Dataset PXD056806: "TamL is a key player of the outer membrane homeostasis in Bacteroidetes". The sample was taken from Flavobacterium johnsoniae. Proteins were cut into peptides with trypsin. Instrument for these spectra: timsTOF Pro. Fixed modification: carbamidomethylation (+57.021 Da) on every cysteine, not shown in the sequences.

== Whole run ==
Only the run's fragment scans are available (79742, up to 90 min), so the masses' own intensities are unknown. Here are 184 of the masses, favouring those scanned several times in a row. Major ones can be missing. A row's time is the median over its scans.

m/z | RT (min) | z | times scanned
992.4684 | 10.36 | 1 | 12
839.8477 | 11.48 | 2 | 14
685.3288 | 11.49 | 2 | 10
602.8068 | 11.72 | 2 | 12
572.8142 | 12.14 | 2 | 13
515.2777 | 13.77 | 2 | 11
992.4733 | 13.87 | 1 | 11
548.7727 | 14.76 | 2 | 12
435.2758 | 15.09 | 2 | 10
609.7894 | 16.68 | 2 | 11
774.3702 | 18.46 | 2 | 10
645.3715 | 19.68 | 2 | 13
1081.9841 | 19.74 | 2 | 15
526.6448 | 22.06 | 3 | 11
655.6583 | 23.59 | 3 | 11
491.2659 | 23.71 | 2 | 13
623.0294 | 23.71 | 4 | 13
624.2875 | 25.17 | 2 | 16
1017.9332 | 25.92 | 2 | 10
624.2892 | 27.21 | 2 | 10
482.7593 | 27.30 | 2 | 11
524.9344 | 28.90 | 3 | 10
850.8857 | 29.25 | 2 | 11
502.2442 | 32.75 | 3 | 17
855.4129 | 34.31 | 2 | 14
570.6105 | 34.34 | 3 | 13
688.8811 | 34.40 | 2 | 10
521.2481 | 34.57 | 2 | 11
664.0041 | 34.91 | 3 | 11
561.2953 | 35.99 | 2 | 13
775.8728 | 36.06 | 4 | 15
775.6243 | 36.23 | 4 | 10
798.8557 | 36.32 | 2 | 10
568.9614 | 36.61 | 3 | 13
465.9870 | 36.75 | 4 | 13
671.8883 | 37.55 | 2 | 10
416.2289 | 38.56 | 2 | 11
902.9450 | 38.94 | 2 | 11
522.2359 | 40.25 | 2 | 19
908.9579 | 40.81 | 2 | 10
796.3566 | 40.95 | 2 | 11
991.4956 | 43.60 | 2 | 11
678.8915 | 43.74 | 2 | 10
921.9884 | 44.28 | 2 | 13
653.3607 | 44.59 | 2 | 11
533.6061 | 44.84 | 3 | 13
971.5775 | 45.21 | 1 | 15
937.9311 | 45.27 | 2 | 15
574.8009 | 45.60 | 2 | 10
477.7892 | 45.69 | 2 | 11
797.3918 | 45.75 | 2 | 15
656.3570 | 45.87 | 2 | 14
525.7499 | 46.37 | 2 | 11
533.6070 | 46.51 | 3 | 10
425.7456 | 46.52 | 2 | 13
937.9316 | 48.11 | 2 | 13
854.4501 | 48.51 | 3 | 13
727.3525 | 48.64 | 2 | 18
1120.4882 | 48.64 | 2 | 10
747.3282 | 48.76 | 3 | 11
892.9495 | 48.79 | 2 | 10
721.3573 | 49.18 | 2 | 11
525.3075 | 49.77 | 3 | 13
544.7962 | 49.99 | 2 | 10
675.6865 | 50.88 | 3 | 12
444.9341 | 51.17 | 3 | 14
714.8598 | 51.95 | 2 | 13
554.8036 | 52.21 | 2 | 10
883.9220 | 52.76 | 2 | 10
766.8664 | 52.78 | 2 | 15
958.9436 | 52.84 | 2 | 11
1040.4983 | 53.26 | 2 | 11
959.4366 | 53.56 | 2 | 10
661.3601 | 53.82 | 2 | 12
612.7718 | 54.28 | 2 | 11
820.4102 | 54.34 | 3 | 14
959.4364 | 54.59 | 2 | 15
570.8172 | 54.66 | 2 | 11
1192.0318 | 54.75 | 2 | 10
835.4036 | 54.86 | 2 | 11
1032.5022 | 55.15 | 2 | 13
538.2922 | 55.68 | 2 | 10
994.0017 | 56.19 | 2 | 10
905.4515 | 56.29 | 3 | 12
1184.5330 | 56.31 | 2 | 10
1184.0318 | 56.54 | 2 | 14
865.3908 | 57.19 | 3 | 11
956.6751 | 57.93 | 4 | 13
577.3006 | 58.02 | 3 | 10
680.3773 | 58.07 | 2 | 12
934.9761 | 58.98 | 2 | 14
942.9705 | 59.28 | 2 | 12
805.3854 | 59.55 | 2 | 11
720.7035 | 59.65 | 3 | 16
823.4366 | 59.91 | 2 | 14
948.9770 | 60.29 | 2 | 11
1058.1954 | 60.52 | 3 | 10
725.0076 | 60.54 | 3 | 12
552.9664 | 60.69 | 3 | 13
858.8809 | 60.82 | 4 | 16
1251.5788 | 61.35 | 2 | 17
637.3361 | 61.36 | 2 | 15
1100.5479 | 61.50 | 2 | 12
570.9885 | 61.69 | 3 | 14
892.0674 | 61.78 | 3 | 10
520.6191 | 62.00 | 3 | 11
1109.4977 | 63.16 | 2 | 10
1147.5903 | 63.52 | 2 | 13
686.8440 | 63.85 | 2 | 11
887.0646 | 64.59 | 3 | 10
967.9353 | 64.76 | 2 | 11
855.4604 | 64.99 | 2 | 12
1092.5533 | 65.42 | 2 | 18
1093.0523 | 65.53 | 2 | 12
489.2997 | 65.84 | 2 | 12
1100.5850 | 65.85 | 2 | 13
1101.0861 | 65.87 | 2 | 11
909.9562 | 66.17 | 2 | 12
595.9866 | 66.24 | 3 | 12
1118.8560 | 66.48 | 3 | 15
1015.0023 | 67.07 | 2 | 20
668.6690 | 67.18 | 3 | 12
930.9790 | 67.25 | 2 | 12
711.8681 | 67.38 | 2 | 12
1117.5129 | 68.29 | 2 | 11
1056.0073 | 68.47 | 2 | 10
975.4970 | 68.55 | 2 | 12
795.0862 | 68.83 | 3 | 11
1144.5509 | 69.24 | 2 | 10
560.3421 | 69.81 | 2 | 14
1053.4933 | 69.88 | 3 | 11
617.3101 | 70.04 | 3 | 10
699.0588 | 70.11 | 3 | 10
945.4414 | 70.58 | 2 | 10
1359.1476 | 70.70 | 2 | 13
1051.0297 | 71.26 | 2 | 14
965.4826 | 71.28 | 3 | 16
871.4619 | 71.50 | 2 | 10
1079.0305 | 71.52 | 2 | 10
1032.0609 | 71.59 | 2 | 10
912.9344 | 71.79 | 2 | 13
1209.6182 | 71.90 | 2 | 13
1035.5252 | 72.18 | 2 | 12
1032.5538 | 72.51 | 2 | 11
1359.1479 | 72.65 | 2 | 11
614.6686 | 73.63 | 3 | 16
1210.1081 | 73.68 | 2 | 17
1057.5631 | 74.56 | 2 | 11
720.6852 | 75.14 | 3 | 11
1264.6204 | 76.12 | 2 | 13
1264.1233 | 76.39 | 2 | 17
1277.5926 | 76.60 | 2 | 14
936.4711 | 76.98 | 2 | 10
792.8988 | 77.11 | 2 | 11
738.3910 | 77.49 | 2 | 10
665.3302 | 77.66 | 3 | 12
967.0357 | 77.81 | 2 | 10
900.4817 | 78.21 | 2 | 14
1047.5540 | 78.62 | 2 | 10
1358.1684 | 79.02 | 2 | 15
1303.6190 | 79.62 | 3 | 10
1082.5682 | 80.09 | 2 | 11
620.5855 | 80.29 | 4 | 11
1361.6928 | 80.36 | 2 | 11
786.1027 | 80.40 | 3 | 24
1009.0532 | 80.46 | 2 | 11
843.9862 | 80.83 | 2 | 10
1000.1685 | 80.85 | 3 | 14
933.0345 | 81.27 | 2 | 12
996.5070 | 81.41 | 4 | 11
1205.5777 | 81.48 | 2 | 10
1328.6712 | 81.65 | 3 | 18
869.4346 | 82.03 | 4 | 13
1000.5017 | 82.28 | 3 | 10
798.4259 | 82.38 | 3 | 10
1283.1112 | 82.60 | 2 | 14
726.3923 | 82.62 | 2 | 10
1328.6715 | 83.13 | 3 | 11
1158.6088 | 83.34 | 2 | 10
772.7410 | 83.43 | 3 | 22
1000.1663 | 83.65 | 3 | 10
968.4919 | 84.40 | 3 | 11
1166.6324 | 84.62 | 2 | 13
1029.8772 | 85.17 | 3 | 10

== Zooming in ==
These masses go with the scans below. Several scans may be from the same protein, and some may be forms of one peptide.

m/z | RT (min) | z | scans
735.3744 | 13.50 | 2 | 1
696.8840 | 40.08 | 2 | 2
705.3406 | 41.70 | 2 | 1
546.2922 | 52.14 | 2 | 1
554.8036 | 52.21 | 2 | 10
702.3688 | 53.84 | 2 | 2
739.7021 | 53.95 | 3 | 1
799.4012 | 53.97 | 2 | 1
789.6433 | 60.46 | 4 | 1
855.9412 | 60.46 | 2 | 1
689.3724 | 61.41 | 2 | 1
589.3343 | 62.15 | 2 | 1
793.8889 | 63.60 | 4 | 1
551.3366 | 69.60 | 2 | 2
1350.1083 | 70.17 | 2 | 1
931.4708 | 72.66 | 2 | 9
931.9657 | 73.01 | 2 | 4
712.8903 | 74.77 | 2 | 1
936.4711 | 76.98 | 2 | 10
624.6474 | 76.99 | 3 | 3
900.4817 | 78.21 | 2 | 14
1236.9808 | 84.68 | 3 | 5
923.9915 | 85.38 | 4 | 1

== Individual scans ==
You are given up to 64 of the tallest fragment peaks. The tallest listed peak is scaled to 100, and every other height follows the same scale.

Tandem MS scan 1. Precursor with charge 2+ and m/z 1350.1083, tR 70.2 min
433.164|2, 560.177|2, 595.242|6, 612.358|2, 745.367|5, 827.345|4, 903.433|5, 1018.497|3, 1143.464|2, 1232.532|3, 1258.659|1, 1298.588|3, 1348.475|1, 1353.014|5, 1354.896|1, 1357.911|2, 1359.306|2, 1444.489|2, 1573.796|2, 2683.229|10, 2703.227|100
Sequence: TSNEMVYGEDWEIKNGTPYFYR
Confidence: 0.60
What each peak is:
m/z 745.37: y5
m/z 903.43: y7
m/z 1258.66: y10
m/z 1573.80: y12

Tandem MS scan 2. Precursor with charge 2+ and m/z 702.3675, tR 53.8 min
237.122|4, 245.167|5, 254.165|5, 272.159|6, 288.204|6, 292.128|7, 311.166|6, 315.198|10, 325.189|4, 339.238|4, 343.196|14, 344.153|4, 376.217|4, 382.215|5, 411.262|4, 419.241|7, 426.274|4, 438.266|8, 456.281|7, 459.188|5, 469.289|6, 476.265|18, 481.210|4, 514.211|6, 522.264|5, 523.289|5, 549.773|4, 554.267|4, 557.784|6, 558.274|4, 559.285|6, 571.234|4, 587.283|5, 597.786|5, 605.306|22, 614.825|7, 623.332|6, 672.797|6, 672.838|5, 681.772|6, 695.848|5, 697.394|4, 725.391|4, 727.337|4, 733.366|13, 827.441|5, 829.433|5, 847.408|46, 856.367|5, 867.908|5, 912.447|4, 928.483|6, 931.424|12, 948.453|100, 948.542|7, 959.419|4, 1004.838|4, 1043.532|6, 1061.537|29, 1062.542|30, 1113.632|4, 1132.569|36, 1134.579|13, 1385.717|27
Sequence: ASIALTNQEGMLR
Confidence: 0.99
What each peak is:
m/z 272.16: b3
m/z 288.20: y2
m/z 325.19: b4-H2O
m/z 343.20: b4
m/z 344.15: internal TNQ
m/z 419.24: y3
m/z 438.27: b5-H2O
m/z 456.28: b5
m/z 476.27: y4
m/z 522.26: y9-H2O 2+
m/z 557.78: y10-H2O 2+
m/z 558.27: y10-NH3 2+
m/z 605.31: y5
m/z 614.83: y11-NH3 2+
m/z 623.33: y11 2+
m/z 733.37: y6
m/z 847.41: y7
m/z 928.48: b9
m/z 931.42: y8-NH3
m/z 948.45: y8
m/z 1043.53: y9-H2O
m/z 1061.54: y9
m/z 1062.54: y9 iso1
m/z 1132.57: y10

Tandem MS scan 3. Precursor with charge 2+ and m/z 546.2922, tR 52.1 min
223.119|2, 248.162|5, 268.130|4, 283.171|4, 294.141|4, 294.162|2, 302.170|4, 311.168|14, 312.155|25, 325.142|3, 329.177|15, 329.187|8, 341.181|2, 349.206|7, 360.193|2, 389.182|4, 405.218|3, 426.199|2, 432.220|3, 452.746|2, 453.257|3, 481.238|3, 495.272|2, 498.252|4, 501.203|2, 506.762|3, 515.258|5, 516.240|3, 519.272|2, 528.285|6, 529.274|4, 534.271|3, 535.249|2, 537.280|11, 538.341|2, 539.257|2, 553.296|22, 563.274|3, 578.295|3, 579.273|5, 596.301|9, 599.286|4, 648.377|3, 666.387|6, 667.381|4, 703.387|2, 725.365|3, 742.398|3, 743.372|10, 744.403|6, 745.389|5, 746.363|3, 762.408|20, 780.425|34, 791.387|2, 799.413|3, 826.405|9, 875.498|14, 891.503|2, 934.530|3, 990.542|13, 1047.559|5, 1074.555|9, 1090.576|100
Sequence: TN(-nh3)INLGFTTK
Confidence: 0.70
What each peak is:
m/z 248.16: y2
m/z 294.14: b3-H2O
m/z 312.16: b3
m/z 349.21: y3
m/z 426.20: b4
m/z 432.22: internal NLGF
m/z 537.28: precursor-H2O 2+
m/z 553.30: y5
m/z 578.30: b6-H2O
m/z 579.27: b6-NH3
m/z 596.30: b6
m/z 648.38: y6-H2O
m/z 666.39: y6
m/z 725.37: b7-H2O
m/z 743.37: b7
m/z 762.41: y7-H2O
m/z 780.43: y7
m/z 826.41: b8-H2O
m/z 875.50: y8-H2O
m/z 990.54: y9

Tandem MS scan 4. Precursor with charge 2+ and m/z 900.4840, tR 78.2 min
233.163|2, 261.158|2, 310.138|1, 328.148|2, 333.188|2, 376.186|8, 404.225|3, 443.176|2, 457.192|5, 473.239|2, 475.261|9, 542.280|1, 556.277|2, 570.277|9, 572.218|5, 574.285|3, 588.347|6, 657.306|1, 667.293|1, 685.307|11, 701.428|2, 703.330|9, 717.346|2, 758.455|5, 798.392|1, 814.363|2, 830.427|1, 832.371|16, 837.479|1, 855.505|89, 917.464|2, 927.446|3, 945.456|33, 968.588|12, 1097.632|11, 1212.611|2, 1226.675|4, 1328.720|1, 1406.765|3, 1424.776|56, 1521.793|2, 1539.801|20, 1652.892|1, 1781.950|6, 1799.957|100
Sequence: FLDPTEEIPGLIAAGTR
Confidence: 0.99
What each peak is:
m/z 233.16: a2
m/z 261.16: b2
m/z 310.14: internal PTE-H2O
m/z 328.15: internal PTE
m/z 333.19: y3
m/z 376.19: b3
m/z 404.23: y4
m/z 443.18: internal DPTE
m/z 457.19: internal PTEE
m/z 473.24: b4
m/z 475.26: y5
m/z 556.28: b5-H2O
m/z 570.28: internal PTEEI
m/z 574.29: b5
m/z 588.35: y6
m/z 701.43: y7
m/z 703.33: b6
m/z 758.46: y8
m/z 814.36: b7-H2O
m/z 832.37: b7
m/z 855.51: y9
m/z 917.46: a8
m/z 927.45: b8-H2O
m/z 945.46: b8
m/z 968.59: y10
m/z 1097.63: y11
m/z 1212.61: b11
m/z 1226.68: y12
m/z 1406.77: y14-H2O
m/z 1424.78: y14
m/z 1521.79: y15-H2O
m/z 1539.80: y15
m/z 1652.89: y16
m/z 1799.96: precursor

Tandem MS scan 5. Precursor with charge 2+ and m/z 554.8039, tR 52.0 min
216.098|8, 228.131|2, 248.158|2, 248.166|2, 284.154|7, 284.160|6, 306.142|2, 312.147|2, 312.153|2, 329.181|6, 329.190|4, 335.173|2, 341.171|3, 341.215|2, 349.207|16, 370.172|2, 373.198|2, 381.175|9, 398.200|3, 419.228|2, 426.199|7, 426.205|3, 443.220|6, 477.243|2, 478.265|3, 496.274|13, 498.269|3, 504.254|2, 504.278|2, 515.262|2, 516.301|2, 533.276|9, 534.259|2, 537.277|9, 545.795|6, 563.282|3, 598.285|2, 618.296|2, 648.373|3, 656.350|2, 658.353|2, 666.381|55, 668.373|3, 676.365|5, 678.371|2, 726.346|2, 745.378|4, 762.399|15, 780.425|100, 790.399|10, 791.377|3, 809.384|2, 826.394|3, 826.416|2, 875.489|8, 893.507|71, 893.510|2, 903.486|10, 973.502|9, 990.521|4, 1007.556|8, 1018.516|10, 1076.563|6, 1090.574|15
Sequence: TNINLGFTTK
Confidence: 0.98
What each peak is:
m/z 216.10: b2
m/z 248.16: y2
m/z 306.14: internal GFT
m/z 312.15: b3-NH3
m/z 329.18: b3
m/z 349.21: y3
m/z 419.23: internal LGFT
m/z 426.20: b4-NH3
m/z 443.22: b4
m/z 478.27: y4-H2O
m/z 496.27: y4
m/z 504.28: y9 2+
m/z 545.80: precursor-H2O 2+
m/z 648.37: y6-H2O
m/z 666.38: y6
m/z 780.43: y7
m/z 875.49: y8-H2O
m/z 893.51: y8
m/z 990.52: y9-NH3
m/z 1007.56: y9

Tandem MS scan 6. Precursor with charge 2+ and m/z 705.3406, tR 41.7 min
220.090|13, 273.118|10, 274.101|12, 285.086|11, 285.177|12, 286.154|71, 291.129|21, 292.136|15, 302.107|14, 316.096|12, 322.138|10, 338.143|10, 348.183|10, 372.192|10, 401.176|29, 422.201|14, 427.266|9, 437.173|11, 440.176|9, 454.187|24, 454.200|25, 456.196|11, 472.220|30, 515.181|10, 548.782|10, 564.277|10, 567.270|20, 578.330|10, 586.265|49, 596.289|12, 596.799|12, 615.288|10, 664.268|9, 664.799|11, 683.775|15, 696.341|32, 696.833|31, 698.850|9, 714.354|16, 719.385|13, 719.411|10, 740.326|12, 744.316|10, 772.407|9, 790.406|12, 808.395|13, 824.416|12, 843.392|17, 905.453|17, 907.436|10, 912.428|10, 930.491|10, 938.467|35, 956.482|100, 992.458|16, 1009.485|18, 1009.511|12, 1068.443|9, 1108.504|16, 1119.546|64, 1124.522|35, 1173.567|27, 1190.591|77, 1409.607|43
Sequence: VWDANKELYASN
Confidence: 0.99
What each peak is:
m/z 220.09: y2
m/z 273.12: y3-H2O
m/z 274.10: y3-NH3
m/z 286.15: b2
m/z 291.13: y3
m/z 322.14: internal YAS
m/z 401.18: b3
m/z 422.20: b7 2+
m/z 437.17: y4-NH3
m/z 454.19: y4
m/z 454.20: b4-H2O
m/z 472.22: b4
m/z 567.27: y5
m/z 586.27: b5
m/z 696.34: precursor-H2O 2+
m/z 696.83: precursor-NH3 2+
m/z 714.35: b6
m/z 824.42: y7
m/z 843.39: b7
m/z 938.47: y8
m/z 956.48: b8
m/z 992.46: y9-NH3
m/z 1009.49: y9
m/z 1119.55: b9
m/z 1124.52: y10
m/z 1173.57: b10-NH3
m/z 1190.59: b10

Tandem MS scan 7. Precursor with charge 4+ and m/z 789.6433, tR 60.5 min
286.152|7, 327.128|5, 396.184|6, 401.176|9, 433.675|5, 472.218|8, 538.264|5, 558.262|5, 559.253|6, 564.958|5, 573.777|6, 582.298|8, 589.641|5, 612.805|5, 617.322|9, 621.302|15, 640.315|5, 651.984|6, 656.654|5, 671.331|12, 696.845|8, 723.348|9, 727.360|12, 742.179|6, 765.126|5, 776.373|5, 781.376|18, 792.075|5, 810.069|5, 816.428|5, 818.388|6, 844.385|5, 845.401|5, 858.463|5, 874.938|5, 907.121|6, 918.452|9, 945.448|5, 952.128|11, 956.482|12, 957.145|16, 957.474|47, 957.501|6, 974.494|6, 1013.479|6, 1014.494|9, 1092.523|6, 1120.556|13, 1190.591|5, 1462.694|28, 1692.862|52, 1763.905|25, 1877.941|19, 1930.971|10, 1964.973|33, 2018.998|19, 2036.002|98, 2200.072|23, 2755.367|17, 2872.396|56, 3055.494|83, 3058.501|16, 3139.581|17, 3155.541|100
Sequence: VWDANKELYASNALQ(-nh3)TTHNLSAQGNLGEK
Confidence: 0.20
Other candidates: VWDANKELYASNALQTTHN(-nh3)LSAQGNLGEK [0.15]; VWDANKELYASN(-nh3)ALQTTHNLSAQGNLGEK [0.05]
The doubt is over which residue is modified.
What each peak is, taking the likeliest candidate:
m/z 286.15: b2
m/z 401.18: b3
m/z 472.22: b4
m/z 617.32: y6
m/z 723.35: b13-NH3 2+
m/z 727.36: y7-H2O
m/z 816.43: y8
m/z 956.48: b8
m/z 957.47: y27 3+
m/z 974.49: y19-H2O 2+
m/z 1013.48: b18 2+
m/z 1190.59: b10
m/z 1462.69: b13
m/z 2019.00: y20-H2O
m/z 2200.07: y21
m/z 2755.37: y26
m/z 3155.54: precursor

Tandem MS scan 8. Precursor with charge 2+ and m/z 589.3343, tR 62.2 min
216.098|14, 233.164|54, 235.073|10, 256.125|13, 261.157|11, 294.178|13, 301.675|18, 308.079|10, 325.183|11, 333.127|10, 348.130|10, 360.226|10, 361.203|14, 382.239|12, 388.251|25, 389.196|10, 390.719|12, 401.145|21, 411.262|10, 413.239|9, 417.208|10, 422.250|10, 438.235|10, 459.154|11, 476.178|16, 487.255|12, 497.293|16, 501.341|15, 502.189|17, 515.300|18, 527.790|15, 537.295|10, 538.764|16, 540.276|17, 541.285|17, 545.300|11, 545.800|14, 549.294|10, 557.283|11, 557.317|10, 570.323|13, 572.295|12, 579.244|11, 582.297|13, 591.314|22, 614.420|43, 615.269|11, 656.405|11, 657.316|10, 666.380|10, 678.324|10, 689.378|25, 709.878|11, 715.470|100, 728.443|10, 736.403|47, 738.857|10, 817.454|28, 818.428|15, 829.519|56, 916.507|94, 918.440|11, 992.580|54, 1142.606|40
Sequence: ANYNTLLAGIK
Confidence: 0.99
What each peak is:
m/z 388.25: y4
m/z 501.34: y5
m/z 545.30: y10-NH3 2+
m/z 545.80: y10-NH3 2+ iso1
m/z 614.42: y6
m/z 715.47: y7
m/z 829.52: y8
m/z 992.58: y9

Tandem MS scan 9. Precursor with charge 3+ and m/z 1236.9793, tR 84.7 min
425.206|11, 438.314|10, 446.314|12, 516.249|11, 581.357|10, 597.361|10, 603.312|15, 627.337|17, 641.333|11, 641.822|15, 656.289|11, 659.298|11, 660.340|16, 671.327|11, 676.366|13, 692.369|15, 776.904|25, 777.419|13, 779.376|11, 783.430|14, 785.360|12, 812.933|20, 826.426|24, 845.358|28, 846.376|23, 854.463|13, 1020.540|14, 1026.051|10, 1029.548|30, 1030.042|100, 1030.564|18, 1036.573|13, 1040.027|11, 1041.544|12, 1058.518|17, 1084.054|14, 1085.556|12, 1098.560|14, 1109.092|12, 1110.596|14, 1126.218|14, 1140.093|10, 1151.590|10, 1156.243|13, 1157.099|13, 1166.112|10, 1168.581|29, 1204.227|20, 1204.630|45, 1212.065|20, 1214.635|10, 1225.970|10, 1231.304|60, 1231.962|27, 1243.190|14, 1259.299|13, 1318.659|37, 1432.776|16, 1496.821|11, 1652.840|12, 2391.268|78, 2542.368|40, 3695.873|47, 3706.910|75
Sequence: GAGTIN(deam)GSDAPLILVDGVPTDLSLINPNDIATM(ox)SVLK
Confidence: 0.50
What each peak is:
m/z 627.34: internal PTDLSL
m/z 659.30: b8
m/z 676.37: y6-H2O
m/z 845.36: b10
m/z 1020.54: y19-H2O 2+
m/z 1029.55: y19 2+
m/z 1168.58: b13
m/z 1204.63: y11
m/z 1214.64: y23 2+
m/z 1231.30: precursor-NH3 3+
m/z 1318.66: y12
m/z 1432.78: y27 2+
m/z 2391.27: b25

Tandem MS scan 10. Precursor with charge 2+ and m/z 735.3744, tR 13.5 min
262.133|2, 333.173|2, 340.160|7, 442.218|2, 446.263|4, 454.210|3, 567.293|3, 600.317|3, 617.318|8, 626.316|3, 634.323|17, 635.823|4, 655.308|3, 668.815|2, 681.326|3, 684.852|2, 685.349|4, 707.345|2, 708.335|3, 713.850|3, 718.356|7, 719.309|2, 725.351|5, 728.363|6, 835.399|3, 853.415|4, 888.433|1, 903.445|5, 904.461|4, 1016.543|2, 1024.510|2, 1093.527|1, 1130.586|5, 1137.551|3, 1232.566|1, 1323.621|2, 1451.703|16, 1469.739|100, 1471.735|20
Sequence: TTHNLSAQGNLGEK
Confidence: 0.99
What each peak is:
m/z 333.17: y3
m/z 340.16: b3
m/z 446.26: y4
m/z 454.21: b4
m/z 567.29: b5
m/z 617.32: y6
m/z 634.32: y12 2+
m/z 684.85: y13 2+
m/z 707.35: b7-H2O
m/z 708.34: b7-NH3
m/z 725.35: b7
m/z 728.36: y7-NH3
m/z 835.40: b8-H2O
m/z 853.42: b8
m/z 903.45: y9
m/z 1016.54: y10
m/z 1130.59: y11
m/z 1137.55: b11
m/z 1323.62: b13
m/z 1469.74: precursor

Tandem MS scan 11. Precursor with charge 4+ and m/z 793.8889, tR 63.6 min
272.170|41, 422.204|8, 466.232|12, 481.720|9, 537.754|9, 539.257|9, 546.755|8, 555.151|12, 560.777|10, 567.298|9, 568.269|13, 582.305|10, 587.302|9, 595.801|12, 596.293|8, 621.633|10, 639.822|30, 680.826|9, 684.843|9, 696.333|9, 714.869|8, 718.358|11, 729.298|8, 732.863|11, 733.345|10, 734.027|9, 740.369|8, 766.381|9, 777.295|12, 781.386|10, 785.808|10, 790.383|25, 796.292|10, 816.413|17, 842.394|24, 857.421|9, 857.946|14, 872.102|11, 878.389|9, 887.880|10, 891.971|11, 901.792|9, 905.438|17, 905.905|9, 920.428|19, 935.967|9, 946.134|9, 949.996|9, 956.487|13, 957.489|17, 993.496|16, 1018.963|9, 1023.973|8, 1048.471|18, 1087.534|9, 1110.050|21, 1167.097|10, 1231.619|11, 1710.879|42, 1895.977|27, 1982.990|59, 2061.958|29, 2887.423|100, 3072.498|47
Against scan 6, this peptide measures about 1762.86 Da heavier. The peaks in common include that scan's b7 2+ and b8. Moved by the same mass: that scan's y2 to 1982.99 (y19 here), y10 to 2887.42 (y27 here).
Sequence: VWDANKELYASNALQTTHNLSAQGNLGEK
Confidence: 0.90
What each peak is:
m/z 422.20: b7 2+
m/z 595.80: b10 2+
m/z 684.84: y13 2+
m/z 696.33: b12 2+
m/z 816.41: y8
m/z 956.49: b8
m/z 1710.88: y16
m/z 1895.98: y18
m/z 1982.99: y19
m/z 2887.42: y27

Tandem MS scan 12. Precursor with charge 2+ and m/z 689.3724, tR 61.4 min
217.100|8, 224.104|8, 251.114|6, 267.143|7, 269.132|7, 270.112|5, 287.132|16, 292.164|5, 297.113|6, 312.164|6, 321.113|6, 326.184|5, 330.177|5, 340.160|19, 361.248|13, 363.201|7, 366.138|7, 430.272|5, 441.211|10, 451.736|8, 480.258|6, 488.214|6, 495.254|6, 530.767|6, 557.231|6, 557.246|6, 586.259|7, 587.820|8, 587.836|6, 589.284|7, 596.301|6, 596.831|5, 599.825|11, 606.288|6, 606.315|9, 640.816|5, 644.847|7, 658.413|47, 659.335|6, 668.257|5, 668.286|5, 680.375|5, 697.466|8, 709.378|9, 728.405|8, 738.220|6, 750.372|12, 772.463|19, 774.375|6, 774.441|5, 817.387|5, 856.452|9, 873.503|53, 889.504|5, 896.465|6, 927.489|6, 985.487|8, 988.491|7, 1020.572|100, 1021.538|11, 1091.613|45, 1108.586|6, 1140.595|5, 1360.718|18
Sequence: ANTAFTNPISTLK
Confidence: 0.99
What each peak is:
m/z 270.11: b3-NH3
m/z 287.13: b3
m/z 340.16: b4-H2O
m/z 361.25: y3
m/z 430.27: y4-H2O
m/z 488.21: b5-NH3
m/z 587.82: y11-H2O 2+
m/z 596.83: y11 2+
m/z 606.29: b6
m/z 644.85: y12-H2O 2+
m/z 658.41: y6
m/z 680.38: precursor-H2O 2+
m/z 772.46: y7
m/z 817.39: b8
m/z 873.50: y8
m/z 1020.57: y9
m/z 1091.61: y10

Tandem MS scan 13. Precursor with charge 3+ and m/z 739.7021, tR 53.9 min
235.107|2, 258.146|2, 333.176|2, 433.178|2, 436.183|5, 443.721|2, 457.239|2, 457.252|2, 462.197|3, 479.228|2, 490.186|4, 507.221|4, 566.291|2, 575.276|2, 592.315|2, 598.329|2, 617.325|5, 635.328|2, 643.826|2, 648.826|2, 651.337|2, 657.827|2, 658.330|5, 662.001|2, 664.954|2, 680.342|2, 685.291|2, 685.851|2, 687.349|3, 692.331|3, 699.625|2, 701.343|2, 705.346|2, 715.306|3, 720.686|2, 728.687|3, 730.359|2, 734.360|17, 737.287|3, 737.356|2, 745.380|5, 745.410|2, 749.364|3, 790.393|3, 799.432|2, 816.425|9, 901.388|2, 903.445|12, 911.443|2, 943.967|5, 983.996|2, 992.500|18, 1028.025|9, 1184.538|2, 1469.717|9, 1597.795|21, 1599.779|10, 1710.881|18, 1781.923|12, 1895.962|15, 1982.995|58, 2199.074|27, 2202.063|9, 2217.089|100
Compared with scan 10, the neutral mass is about 747.35 Da heavier. The peaks in common include that scan's y3, y6 and y9.
Sequence: YASNALQTTHNLSAQGNLGEK
Confidence: 0.99
What each peak is:
m/z 235.11: b2
m/z 258.15: y2-H2O
m/z 333.18: y3
m/z 436.18: b4
m/z 443.72: y9-NH3 2+
m/z 479.23: a5
m/z 507.22: b5
m/z 617.33: y6
m/z 648.83: b12-H2O 2+
m/z 657.83: b12 2+
m/z 692.33: b13-H2O 2+
m/z 701.34: b13 2+
m/z 730.36: b7-H2O
m/z 745.38: y7
m/z 790.39: y15-H2O 2+
m/z 816.43: y8
m/z 903.45: y9
m/z 1184.54: b11-NH3
m/z 1597.80: y15
m/z 1710.88: y16
m/z 1781.92: y17
m/z 1895.96: y18
m/z 1983.00: y19
m/z 2217.09: precursor

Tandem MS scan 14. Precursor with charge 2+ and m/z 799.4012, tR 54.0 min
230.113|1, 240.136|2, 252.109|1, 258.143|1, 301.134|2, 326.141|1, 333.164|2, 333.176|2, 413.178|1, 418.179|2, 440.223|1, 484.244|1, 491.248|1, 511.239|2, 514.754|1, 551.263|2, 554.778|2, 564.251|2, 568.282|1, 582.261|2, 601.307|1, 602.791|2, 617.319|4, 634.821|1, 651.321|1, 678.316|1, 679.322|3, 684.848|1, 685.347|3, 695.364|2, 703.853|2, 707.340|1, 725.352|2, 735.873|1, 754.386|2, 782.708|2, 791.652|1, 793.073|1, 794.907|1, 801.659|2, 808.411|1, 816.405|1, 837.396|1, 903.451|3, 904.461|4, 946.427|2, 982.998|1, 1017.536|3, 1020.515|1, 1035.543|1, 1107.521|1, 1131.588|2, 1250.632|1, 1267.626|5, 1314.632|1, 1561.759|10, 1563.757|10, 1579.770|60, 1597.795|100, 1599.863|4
Compared with scan 10, this peptide measures about 128.05 Da heavier. Shared peaks include that scan's y3, y6, y9 and y13 2+. Shifted by that mass: scan 10's b4 to 582.26 (b5 here).
Sequence: QTTHNLSAQGNLGEK
Confidence: 0.90
What each peak is:
m/z 230.11: b2
m/z 258.14: y2-H2O
m/z 333.18: y3
m/z 511.24: b10-NH3 2+
m/z 564.25: b5-H2O
m/z 582.26: b5
m/z 617.32: y6
m/z 678.32: b6-NH3
m/z 684.85: y13 2+
m/z 903.45: y9
m/z 904.46: y9 iso1
m/z 1267.63: y12
m/z 1597.80: precursor

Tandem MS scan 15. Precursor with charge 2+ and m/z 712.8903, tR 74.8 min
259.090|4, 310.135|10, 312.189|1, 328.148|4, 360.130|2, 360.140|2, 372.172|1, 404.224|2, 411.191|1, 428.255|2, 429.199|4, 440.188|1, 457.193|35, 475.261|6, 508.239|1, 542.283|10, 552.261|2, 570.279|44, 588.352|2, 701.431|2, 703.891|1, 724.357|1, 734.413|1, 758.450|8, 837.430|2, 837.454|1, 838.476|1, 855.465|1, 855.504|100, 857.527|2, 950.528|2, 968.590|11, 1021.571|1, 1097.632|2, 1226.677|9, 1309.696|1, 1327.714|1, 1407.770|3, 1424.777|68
Relative to scan 4, this peptide measures about 375.19 Da lighter. Recurring here: that scan's y5, y6, y7, y8, y9, y10, y11 and y12. Moved by the same mass: scan 4's b6 to 328.15 (b3 here), b7 to 457.19 (b4 here), b8 to 570.28 (b5 here), b11 to 837.43 (b8 here).
Sequence: PTEEIPGLIAAGTR
Confidence: 0.99
What each peak is:
m/z 259.09: internal EE
m/z 310.14: b3-H2O
m/z 328.15: b3
m/z 360.14: internal TEE
m/z 404.22: y4
m/z 428.26: y9 2+
m/z 429.20: a4
m/z 457.19: b4
m/z 475.26: y5
m/z 542.28: a5
m/z 552.26: b5-H2O
m/z 570.28: b5
m/z 588.35: y6
m/z 701.43: y7
m/z 703.89: precursor-H2O 2+
m/z 724.36: b7
m/z 758.45: y8
m/z 837.43: b8
m/z 838.48: y9-NH3
m/z 855.50: y9
m/z 950.53: b9
m/z 968.59: y10
m/z 1021.57: b10
m/z 1097.63: y11
m/z 1226.68: y12
m/z 1309.70: y13-H2O
m/z 1327.71: y13
m/z 1424.78: precursor

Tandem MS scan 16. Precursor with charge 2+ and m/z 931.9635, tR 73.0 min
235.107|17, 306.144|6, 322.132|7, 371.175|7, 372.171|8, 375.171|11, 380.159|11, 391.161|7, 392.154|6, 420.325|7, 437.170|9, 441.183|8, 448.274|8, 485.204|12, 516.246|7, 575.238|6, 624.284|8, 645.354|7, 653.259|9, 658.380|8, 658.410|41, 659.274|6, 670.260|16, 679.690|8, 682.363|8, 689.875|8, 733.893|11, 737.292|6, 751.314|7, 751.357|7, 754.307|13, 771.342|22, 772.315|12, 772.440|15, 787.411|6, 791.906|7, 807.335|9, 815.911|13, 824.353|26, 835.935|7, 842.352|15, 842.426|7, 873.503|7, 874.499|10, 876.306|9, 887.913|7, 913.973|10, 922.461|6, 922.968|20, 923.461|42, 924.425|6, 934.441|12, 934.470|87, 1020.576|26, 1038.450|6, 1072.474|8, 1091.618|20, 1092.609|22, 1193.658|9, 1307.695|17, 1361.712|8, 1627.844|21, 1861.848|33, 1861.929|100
Sequence: FSYSANTAFTN(deam)PISTLK
Confidence: 0.55
Other candidates: FSYSAN(deam)TAFTNPISTLK [0.15]
The doubt is over which residue is modified.
What each peak is, taking the likeliest candidate:
m/z 235.11: b2
m/z 380.16: b3-H2O
m/z 448.27: y4
m/z 485.20: b4
m/z 645.35: y12-H2O 2+
m/z 653.26: b6-NH3
m/z 658.41: y6
m/z 689.88: y13 2+
m/z 754.31: b7-NH3
m/z 771.34: b7
m/z 824.35: b8-H2O
m/z 842.35: b8
m/z 874.50: y8
m/z 922.97: precursor-H2O 2+
m/z 923.46: precursor-NH3 2+
m/z 1072.47: b10-H2O
m/z 1092.61: y10
m/z 1193.66: y11
m/z 1307.70: y12
m/z 1361.71: y13-NH3

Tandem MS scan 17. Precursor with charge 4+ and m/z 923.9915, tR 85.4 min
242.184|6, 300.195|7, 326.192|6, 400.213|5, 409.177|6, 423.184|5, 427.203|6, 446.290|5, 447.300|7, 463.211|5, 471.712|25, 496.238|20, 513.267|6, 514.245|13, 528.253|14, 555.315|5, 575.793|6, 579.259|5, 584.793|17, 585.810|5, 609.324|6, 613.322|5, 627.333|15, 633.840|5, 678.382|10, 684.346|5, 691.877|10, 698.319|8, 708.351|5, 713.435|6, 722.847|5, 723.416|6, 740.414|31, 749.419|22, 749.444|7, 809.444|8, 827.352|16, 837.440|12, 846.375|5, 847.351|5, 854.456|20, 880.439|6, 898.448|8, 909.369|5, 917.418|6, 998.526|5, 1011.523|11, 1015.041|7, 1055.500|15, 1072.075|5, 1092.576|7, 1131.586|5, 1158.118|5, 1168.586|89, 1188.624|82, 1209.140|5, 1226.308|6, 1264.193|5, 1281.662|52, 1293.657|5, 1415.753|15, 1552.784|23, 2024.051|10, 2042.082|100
Sequence: GAGTIN(deam)GSDAPLILVDGVPTDLSLINPNDIATMSVLK
Confidence: 0.80
What each peak is:
m/z 242.18: y2-H2O
m/z 400.21: b5
m/z 446.29: y4
m/z 514.25: internal PTDLS
m/z 585.81: y11-H2O 2+
m/z 627.33: internal PTDLSL
m/z 678.38: y6
m/z 749.42: y7
m/z 827.35: b10-H2O
m/z 1055.50: b12
m/z 1168.59: b13
m/z 1188.62: y11
m/z 1281.66: b14
m/z 1415.75: y13
m/z 1552.78: b17
m/z 2024.05: y19-H2O
m/z 2042.08: y19

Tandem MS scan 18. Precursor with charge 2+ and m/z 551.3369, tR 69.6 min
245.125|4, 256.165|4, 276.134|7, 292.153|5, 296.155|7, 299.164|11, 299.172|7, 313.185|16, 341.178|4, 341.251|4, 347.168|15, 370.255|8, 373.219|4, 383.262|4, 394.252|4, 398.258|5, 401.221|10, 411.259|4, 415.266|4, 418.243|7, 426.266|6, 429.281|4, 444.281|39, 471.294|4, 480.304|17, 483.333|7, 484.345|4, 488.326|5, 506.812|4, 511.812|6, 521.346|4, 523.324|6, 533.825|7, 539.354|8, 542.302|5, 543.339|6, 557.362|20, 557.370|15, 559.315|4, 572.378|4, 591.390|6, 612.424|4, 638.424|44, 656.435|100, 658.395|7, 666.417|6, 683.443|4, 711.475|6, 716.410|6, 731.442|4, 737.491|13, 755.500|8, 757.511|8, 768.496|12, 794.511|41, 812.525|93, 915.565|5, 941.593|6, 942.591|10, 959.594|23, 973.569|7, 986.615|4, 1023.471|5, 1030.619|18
Sequence: AAFGVVLIT(-h2o)TK
Confidence: 0.45
Other candidates: AAFGVVLITT(-h2o)K [0.45]
The doubt is over which residue is modified.
What each peak is, taking the likeliest candidate:
m/z 256.17: internal GVV
m/z 276.13: internal AFG
m/z 313.19: y3-H2O
m/z 347.17: b4
m/z 398.26: y8-NH3 2+
m/z 411.26: internal LIT(-h2o)T
m/z 426.27: y4-H2O
m/z 444.28: y4
m/z 471.29: y9-H2O 2+
m/z 480.30: y9 2+
m/z 506.81: y10-H2O 2+
m/z 539.35: y5-H2O
m/z 557.36: y5
m/z 638.42: y6-H2O
m/z 656.44: y6
m/z 658.40: b7
m/z 737.49: y7-H2O
m/z 755.50: y7
m/z 794.51: y8-H2O
m/z 812.53: y8
m/z 941.59: y9-H2O
m/z 959.59: y9
m/z 1030.62: y10

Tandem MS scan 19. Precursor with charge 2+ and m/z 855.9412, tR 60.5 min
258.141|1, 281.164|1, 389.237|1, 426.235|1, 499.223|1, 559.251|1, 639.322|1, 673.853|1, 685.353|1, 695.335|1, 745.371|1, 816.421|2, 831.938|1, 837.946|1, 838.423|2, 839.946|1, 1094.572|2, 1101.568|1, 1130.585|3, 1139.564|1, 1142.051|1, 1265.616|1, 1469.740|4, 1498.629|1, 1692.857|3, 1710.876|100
Against scan 10, the neutral mass is about 241.13 Da heavier. Shared peaks include that scan's y11. Shifted by that mass: scan 10's b4 to 695.34 (b6 here), b8 to 1094.57 (b10 here).
Sequence: LQTTHNLSAQGNLGEK
Confidence: 0.90
What each peak is:
m/z 258.14: y2-H2O
m/z 426.24: b4-H2O
m/z 695.34: b6
m/z 745.37: y7
m/z 816.42: y8
m/z 1094.57: b10
m/z 1130.59: y11
m/z 1265.62: b12
m/z 1469.74: y14
m/z 1710.88: precursor

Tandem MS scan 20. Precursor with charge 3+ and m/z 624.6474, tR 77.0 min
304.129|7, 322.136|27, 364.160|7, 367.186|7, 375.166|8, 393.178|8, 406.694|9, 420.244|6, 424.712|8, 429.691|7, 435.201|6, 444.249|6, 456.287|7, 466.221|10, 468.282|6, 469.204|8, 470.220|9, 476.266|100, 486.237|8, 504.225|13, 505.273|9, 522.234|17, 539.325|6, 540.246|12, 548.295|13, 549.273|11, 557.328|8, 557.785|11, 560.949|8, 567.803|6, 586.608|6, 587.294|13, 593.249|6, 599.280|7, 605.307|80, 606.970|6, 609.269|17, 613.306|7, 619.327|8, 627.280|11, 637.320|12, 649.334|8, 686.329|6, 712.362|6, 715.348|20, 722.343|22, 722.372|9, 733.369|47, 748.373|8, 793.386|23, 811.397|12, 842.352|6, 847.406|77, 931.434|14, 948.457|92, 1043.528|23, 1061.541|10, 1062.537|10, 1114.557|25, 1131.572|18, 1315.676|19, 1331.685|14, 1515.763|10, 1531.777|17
Compared with scan 2, the neutral mass is about 468.20 Da heavier. Recurring here: that scan's y4, y5, y6, y7, y8 and y9. Moved by the same mass: scan 2's b4 to 811.40 (b8 here).
Sequence: SSFFASIALTNQEGMLR
Confidence: 0.99
What each peak is:
m/z 304.13: b3-H2O
m/z 322.14: b3
m/z 367.19: y6 2+
m/z 466.22: y8-NH3 2+
m/z 469.20: b4
m/z 476.27: y4
m/z 522.23: b5-H2O
m/z 540.25: b5
m/z 557.79: y10-H2O 2+
m/z 587.29: y5-H2O
m/z 599.28: a6
m/z 605.31: y5
m/z 609.27: b6-H2O
m/z 627.28: b6
m/z 715.35: y6-H2O
m/z 722.34: b7-H2O
m/z 733.37: y6
m/z 793.39: b8-H2O
m/z 811.40: b8
m/z 847.41: y7
m/z 931.43: y8-NH3
m/z 948.46: y8
m/z 1043.53: y9-H2O
m/z 1061.54: y9
m/z 1062.54: y9 iso1
m/z 1114.56: y10-H2O
m/z 1315.68: y12-NH3

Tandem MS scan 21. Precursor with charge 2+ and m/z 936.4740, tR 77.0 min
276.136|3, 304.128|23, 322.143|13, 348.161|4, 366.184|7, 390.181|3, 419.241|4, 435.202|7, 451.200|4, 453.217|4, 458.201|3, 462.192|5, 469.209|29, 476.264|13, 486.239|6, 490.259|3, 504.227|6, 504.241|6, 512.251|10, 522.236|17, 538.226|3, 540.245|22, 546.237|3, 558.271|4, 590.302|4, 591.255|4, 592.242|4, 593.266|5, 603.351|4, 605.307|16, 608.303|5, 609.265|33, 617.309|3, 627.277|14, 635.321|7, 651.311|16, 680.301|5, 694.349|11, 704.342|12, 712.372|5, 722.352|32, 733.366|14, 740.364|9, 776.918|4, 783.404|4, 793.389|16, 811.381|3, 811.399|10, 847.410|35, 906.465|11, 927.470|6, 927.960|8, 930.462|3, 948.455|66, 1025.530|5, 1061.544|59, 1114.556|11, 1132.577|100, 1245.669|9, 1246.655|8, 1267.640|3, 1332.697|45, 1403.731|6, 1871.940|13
The same neutral mass as scan 20, in a different charge state and at about the same time. Shared peaks include that scan's b6, b8, y4, y5, y6, y7, y8 and y9.
Sequence: SSFFASIALTNQEGMLR
Confidence: 0.99
What each peak is:
m/z 304.13: b3-H2O
m/z 322.14: b3
m/z 366.18: internal FFA
m/z 419.24: y3
m/z 451.20: b4-H2O
m/z 469.21: b4
m/z 476.26: y4
m/z 512.25: a5
m/z 522.24: b5-H2O
m/z 540.25: b5
m/z 605.31: y5
m/z 609.27: b6-H2O
m/z 627.28: b6
m/z 722.35: b7-H2O
m/z 733.37: y6
m/z 740.36: b7
m/z 783.40: a8
m/z 793.39: b8-H2O
m/z 811.40: b8
m/z 847.41: y7
m/z 906.47: b9-H2O
m/z 927.47: precursor-H2O 2+
m/z 927.96: precursor-NH3 2+
m/z 948.46: y8
m/z 1025.53: b10
m/z 1061.54: y9
m/z 1114.56: y10-H2O
m/z 1132.58: y10
m/z 1245.67: y11
m/z 1267.64: b12
m/z 1332.70: y12
m/z 1403.73: y13
m/z 1871.94: precursor

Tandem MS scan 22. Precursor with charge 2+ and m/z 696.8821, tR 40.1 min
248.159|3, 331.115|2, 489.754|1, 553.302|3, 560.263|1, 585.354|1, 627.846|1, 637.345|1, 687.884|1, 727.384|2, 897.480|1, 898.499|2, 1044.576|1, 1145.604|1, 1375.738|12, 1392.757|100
Sequence: QRTNINLGFTTK
Confidence: 0.90
What each peak is:
m/z 248.16: y2
m/z 553.30: y5
m/z 687.88: precursor-H2O 2+
m/z 727.38: b6
m/z 897.48: b8
m/z 1044.58: b9
m/z 1145.60: b10
m/z 1392.76: precursor

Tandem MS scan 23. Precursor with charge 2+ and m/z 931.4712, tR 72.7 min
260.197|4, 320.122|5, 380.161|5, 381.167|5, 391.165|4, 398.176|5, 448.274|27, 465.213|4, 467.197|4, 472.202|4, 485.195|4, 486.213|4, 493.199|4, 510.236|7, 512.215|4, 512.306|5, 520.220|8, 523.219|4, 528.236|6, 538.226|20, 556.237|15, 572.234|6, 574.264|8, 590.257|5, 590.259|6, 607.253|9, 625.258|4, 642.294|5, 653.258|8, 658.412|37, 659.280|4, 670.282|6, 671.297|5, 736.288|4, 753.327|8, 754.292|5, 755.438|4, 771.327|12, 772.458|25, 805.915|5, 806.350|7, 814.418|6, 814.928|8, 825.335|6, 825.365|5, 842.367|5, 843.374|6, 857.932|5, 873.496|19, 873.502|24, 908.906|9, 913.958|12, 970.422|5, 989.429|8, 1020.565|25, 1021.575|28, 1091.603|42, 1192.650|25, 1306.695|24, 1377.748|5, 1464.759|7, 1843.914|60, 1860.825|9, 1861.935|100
Relative to scan 12, the neutral mass is about 484.20 Da heavier. Recurring here: scan 12's y6, y7, y8, y9 and y10. Moved by the same mass: that scan's b3 to 771.33 (b7 here).
Sequence: FSYSANTAFTNPISTLK
Confidence: 0.99
What each peak is:
m/z 260.20: y2
m/z 380.16: b3-H2O
m/z 398.18: b3
m/z 448.27: y4
m/z 467.20: b4-H2O
m/z 485.20: b4
m/z 512.31: internal PISTL
m/z 538.23: b5-H2O
m/z 556.24: b5
m/z 653.26: b6-NH3
m/z 658.41: y6
m/z 670.28: b6
m/z 753.33: b7-H2O
m/z 754.29: b7-NH3
m/z 755.44: y7-NH3
m/z 771.33: b7
m/z 772.46: y7
m/z 805.92: y15-NH3 2+
m/z 814.42: y15 2+
m/z 825.34: b8-NH3
m/z 842.37: b8
m/z 843.37: b8 iso1
m/z 857.93: y16 2+
m/z 873.50: y8
m/z 989.43: b9
m/z 1020.57: y9
m/z 1021.58: y9 iso1
m/z 1091.60: y10
m/z 1192.65: y11
m/z 1306.70: y12
m/z 1377.75: y13
m/z 1464.76: y14
m/z 1861.94: precursor

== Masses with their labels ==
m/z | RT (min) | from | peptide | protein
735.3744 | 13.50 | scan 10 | TTHNLSAQGNLGEK | SusC-like TonB-dependent receptor (A5FAF5)
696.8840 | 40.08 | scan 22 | QRTNINLGFTTK | SusC-like TonB-dependent receptor (A5FAF5)
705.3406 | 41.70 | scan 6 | VWDANKELYASN | SusC-like TonB-dependent receptor (A5FAF5)
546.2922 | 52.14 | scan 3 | TN(-nh3)INLGFTTK (uncertain) | SusC-like TonB-dependent receptor (A5FAF5), if the peptide is right
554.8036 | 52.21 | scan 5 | TNINLGFTTK | SusC-like TonB-dependent receptor (A5FAF5)
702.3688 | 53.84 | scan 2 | ASIALTNQEGMLR | SusC-like TonB-dependent receptor (A5FAF5)
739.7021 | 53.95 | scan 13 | YASNALQTTHNLSAQGNLGEK | SusC-like TonB-dependent receptor (A5FAF5)
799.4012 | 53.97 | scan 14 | QTTHNLSAQGNLGEK | SusC-like TonB-dependent receptor (A5FAF5)
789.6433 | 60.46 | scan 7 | VWDANKELYASNALQ(-nh3)TTHNLSAQGNLGEK (only a guess) | SusC-like TonB-dependent receptor (A5FAF5), if the peptide is right
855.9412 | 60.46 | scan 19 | LQTTHNLSAQGNLGEK | SusC-like TonB-dependent receptor (A5FAF5)
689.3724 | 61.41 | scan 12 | ANTAFTNPISTLK | SusC-like TonB-dependent receptor (A5FAF5)
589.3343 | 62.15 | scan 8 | ANYNTLLAGIK | SusC-like TonB-dependent receptor (A5FAF5)
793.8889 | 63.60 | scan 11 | VWDANKELYASNALQTTHNLSAQGNLGEK | SusC-like TonB-dependent receptor (A5FAF5)
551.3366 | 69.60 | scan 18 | AAFGVVLIT(-h2o)TK (site uncertain) | SusC-like TonB-dependent receptor (A5FAF5)
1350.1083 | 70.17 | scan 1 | TSNEMVYGEDWEIKNGTPYFYR (uncertain) | SusC-like TonB-dependent receptor (A5FAF5), if the peptide is right
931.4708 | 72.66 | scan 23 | FSYSANTAFTNPISTLK | SusC-like TonB-dependent receptor (A5FAF5)
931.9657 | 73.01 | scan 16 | FSYSANTAFTN(deam)PISTLK (uncertain) | SusC-like TonB-dependent receptor (A5FAF5), if the peptide is right
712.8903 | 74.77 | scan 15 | PTEEIPGLIAAGTR | SusC-like TonB-dependent receptor (A5FAF5)
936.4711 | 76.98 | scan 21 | SSFFASIALTNQEGMLR | SusC-like TonB-dependent receptor (A5FAF5)
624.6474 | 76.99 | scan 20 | SSFFASIALTNQEGMLR | SusC-like TonB-dependent receptor (A5FAF5)
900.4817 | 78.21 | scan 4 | FLDPTEEIPGLIAAGTR | SusC-like TonB-dependent receptor (A5FAF5)
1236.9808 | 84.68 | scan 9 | GAGTIN(deam)GSDAPLILVDGVPTDLSLINPNDIATM(ox)SVLK (uncertain) | SusC-like TonB-dependent receptor (A5FAF5), if the peptide is right
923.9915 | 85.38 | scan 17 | GAGTIN(deam)GSDAPLILVDGVPTDLSLINPNDIATMSVLK (uncertain) | SusC-like TonB-dependent receptor (A5FAF5), if the peptide is right

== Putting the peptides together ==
- Scans 2, 4, 5, 6, 8, 10, 11, 12, 13, 14, 15, 18, 19, 20, 21, 22 and 23: 16 peptides of SusC-like TonB-dependent receptor (Fjoh_4814, A5FAF5). These scans cover residues 215-225, 236-269, 280-290, 323-368 and 375-386 of its 1095 residues. Scans 1, 3, 7, 9, 16 and 17 may belong here too.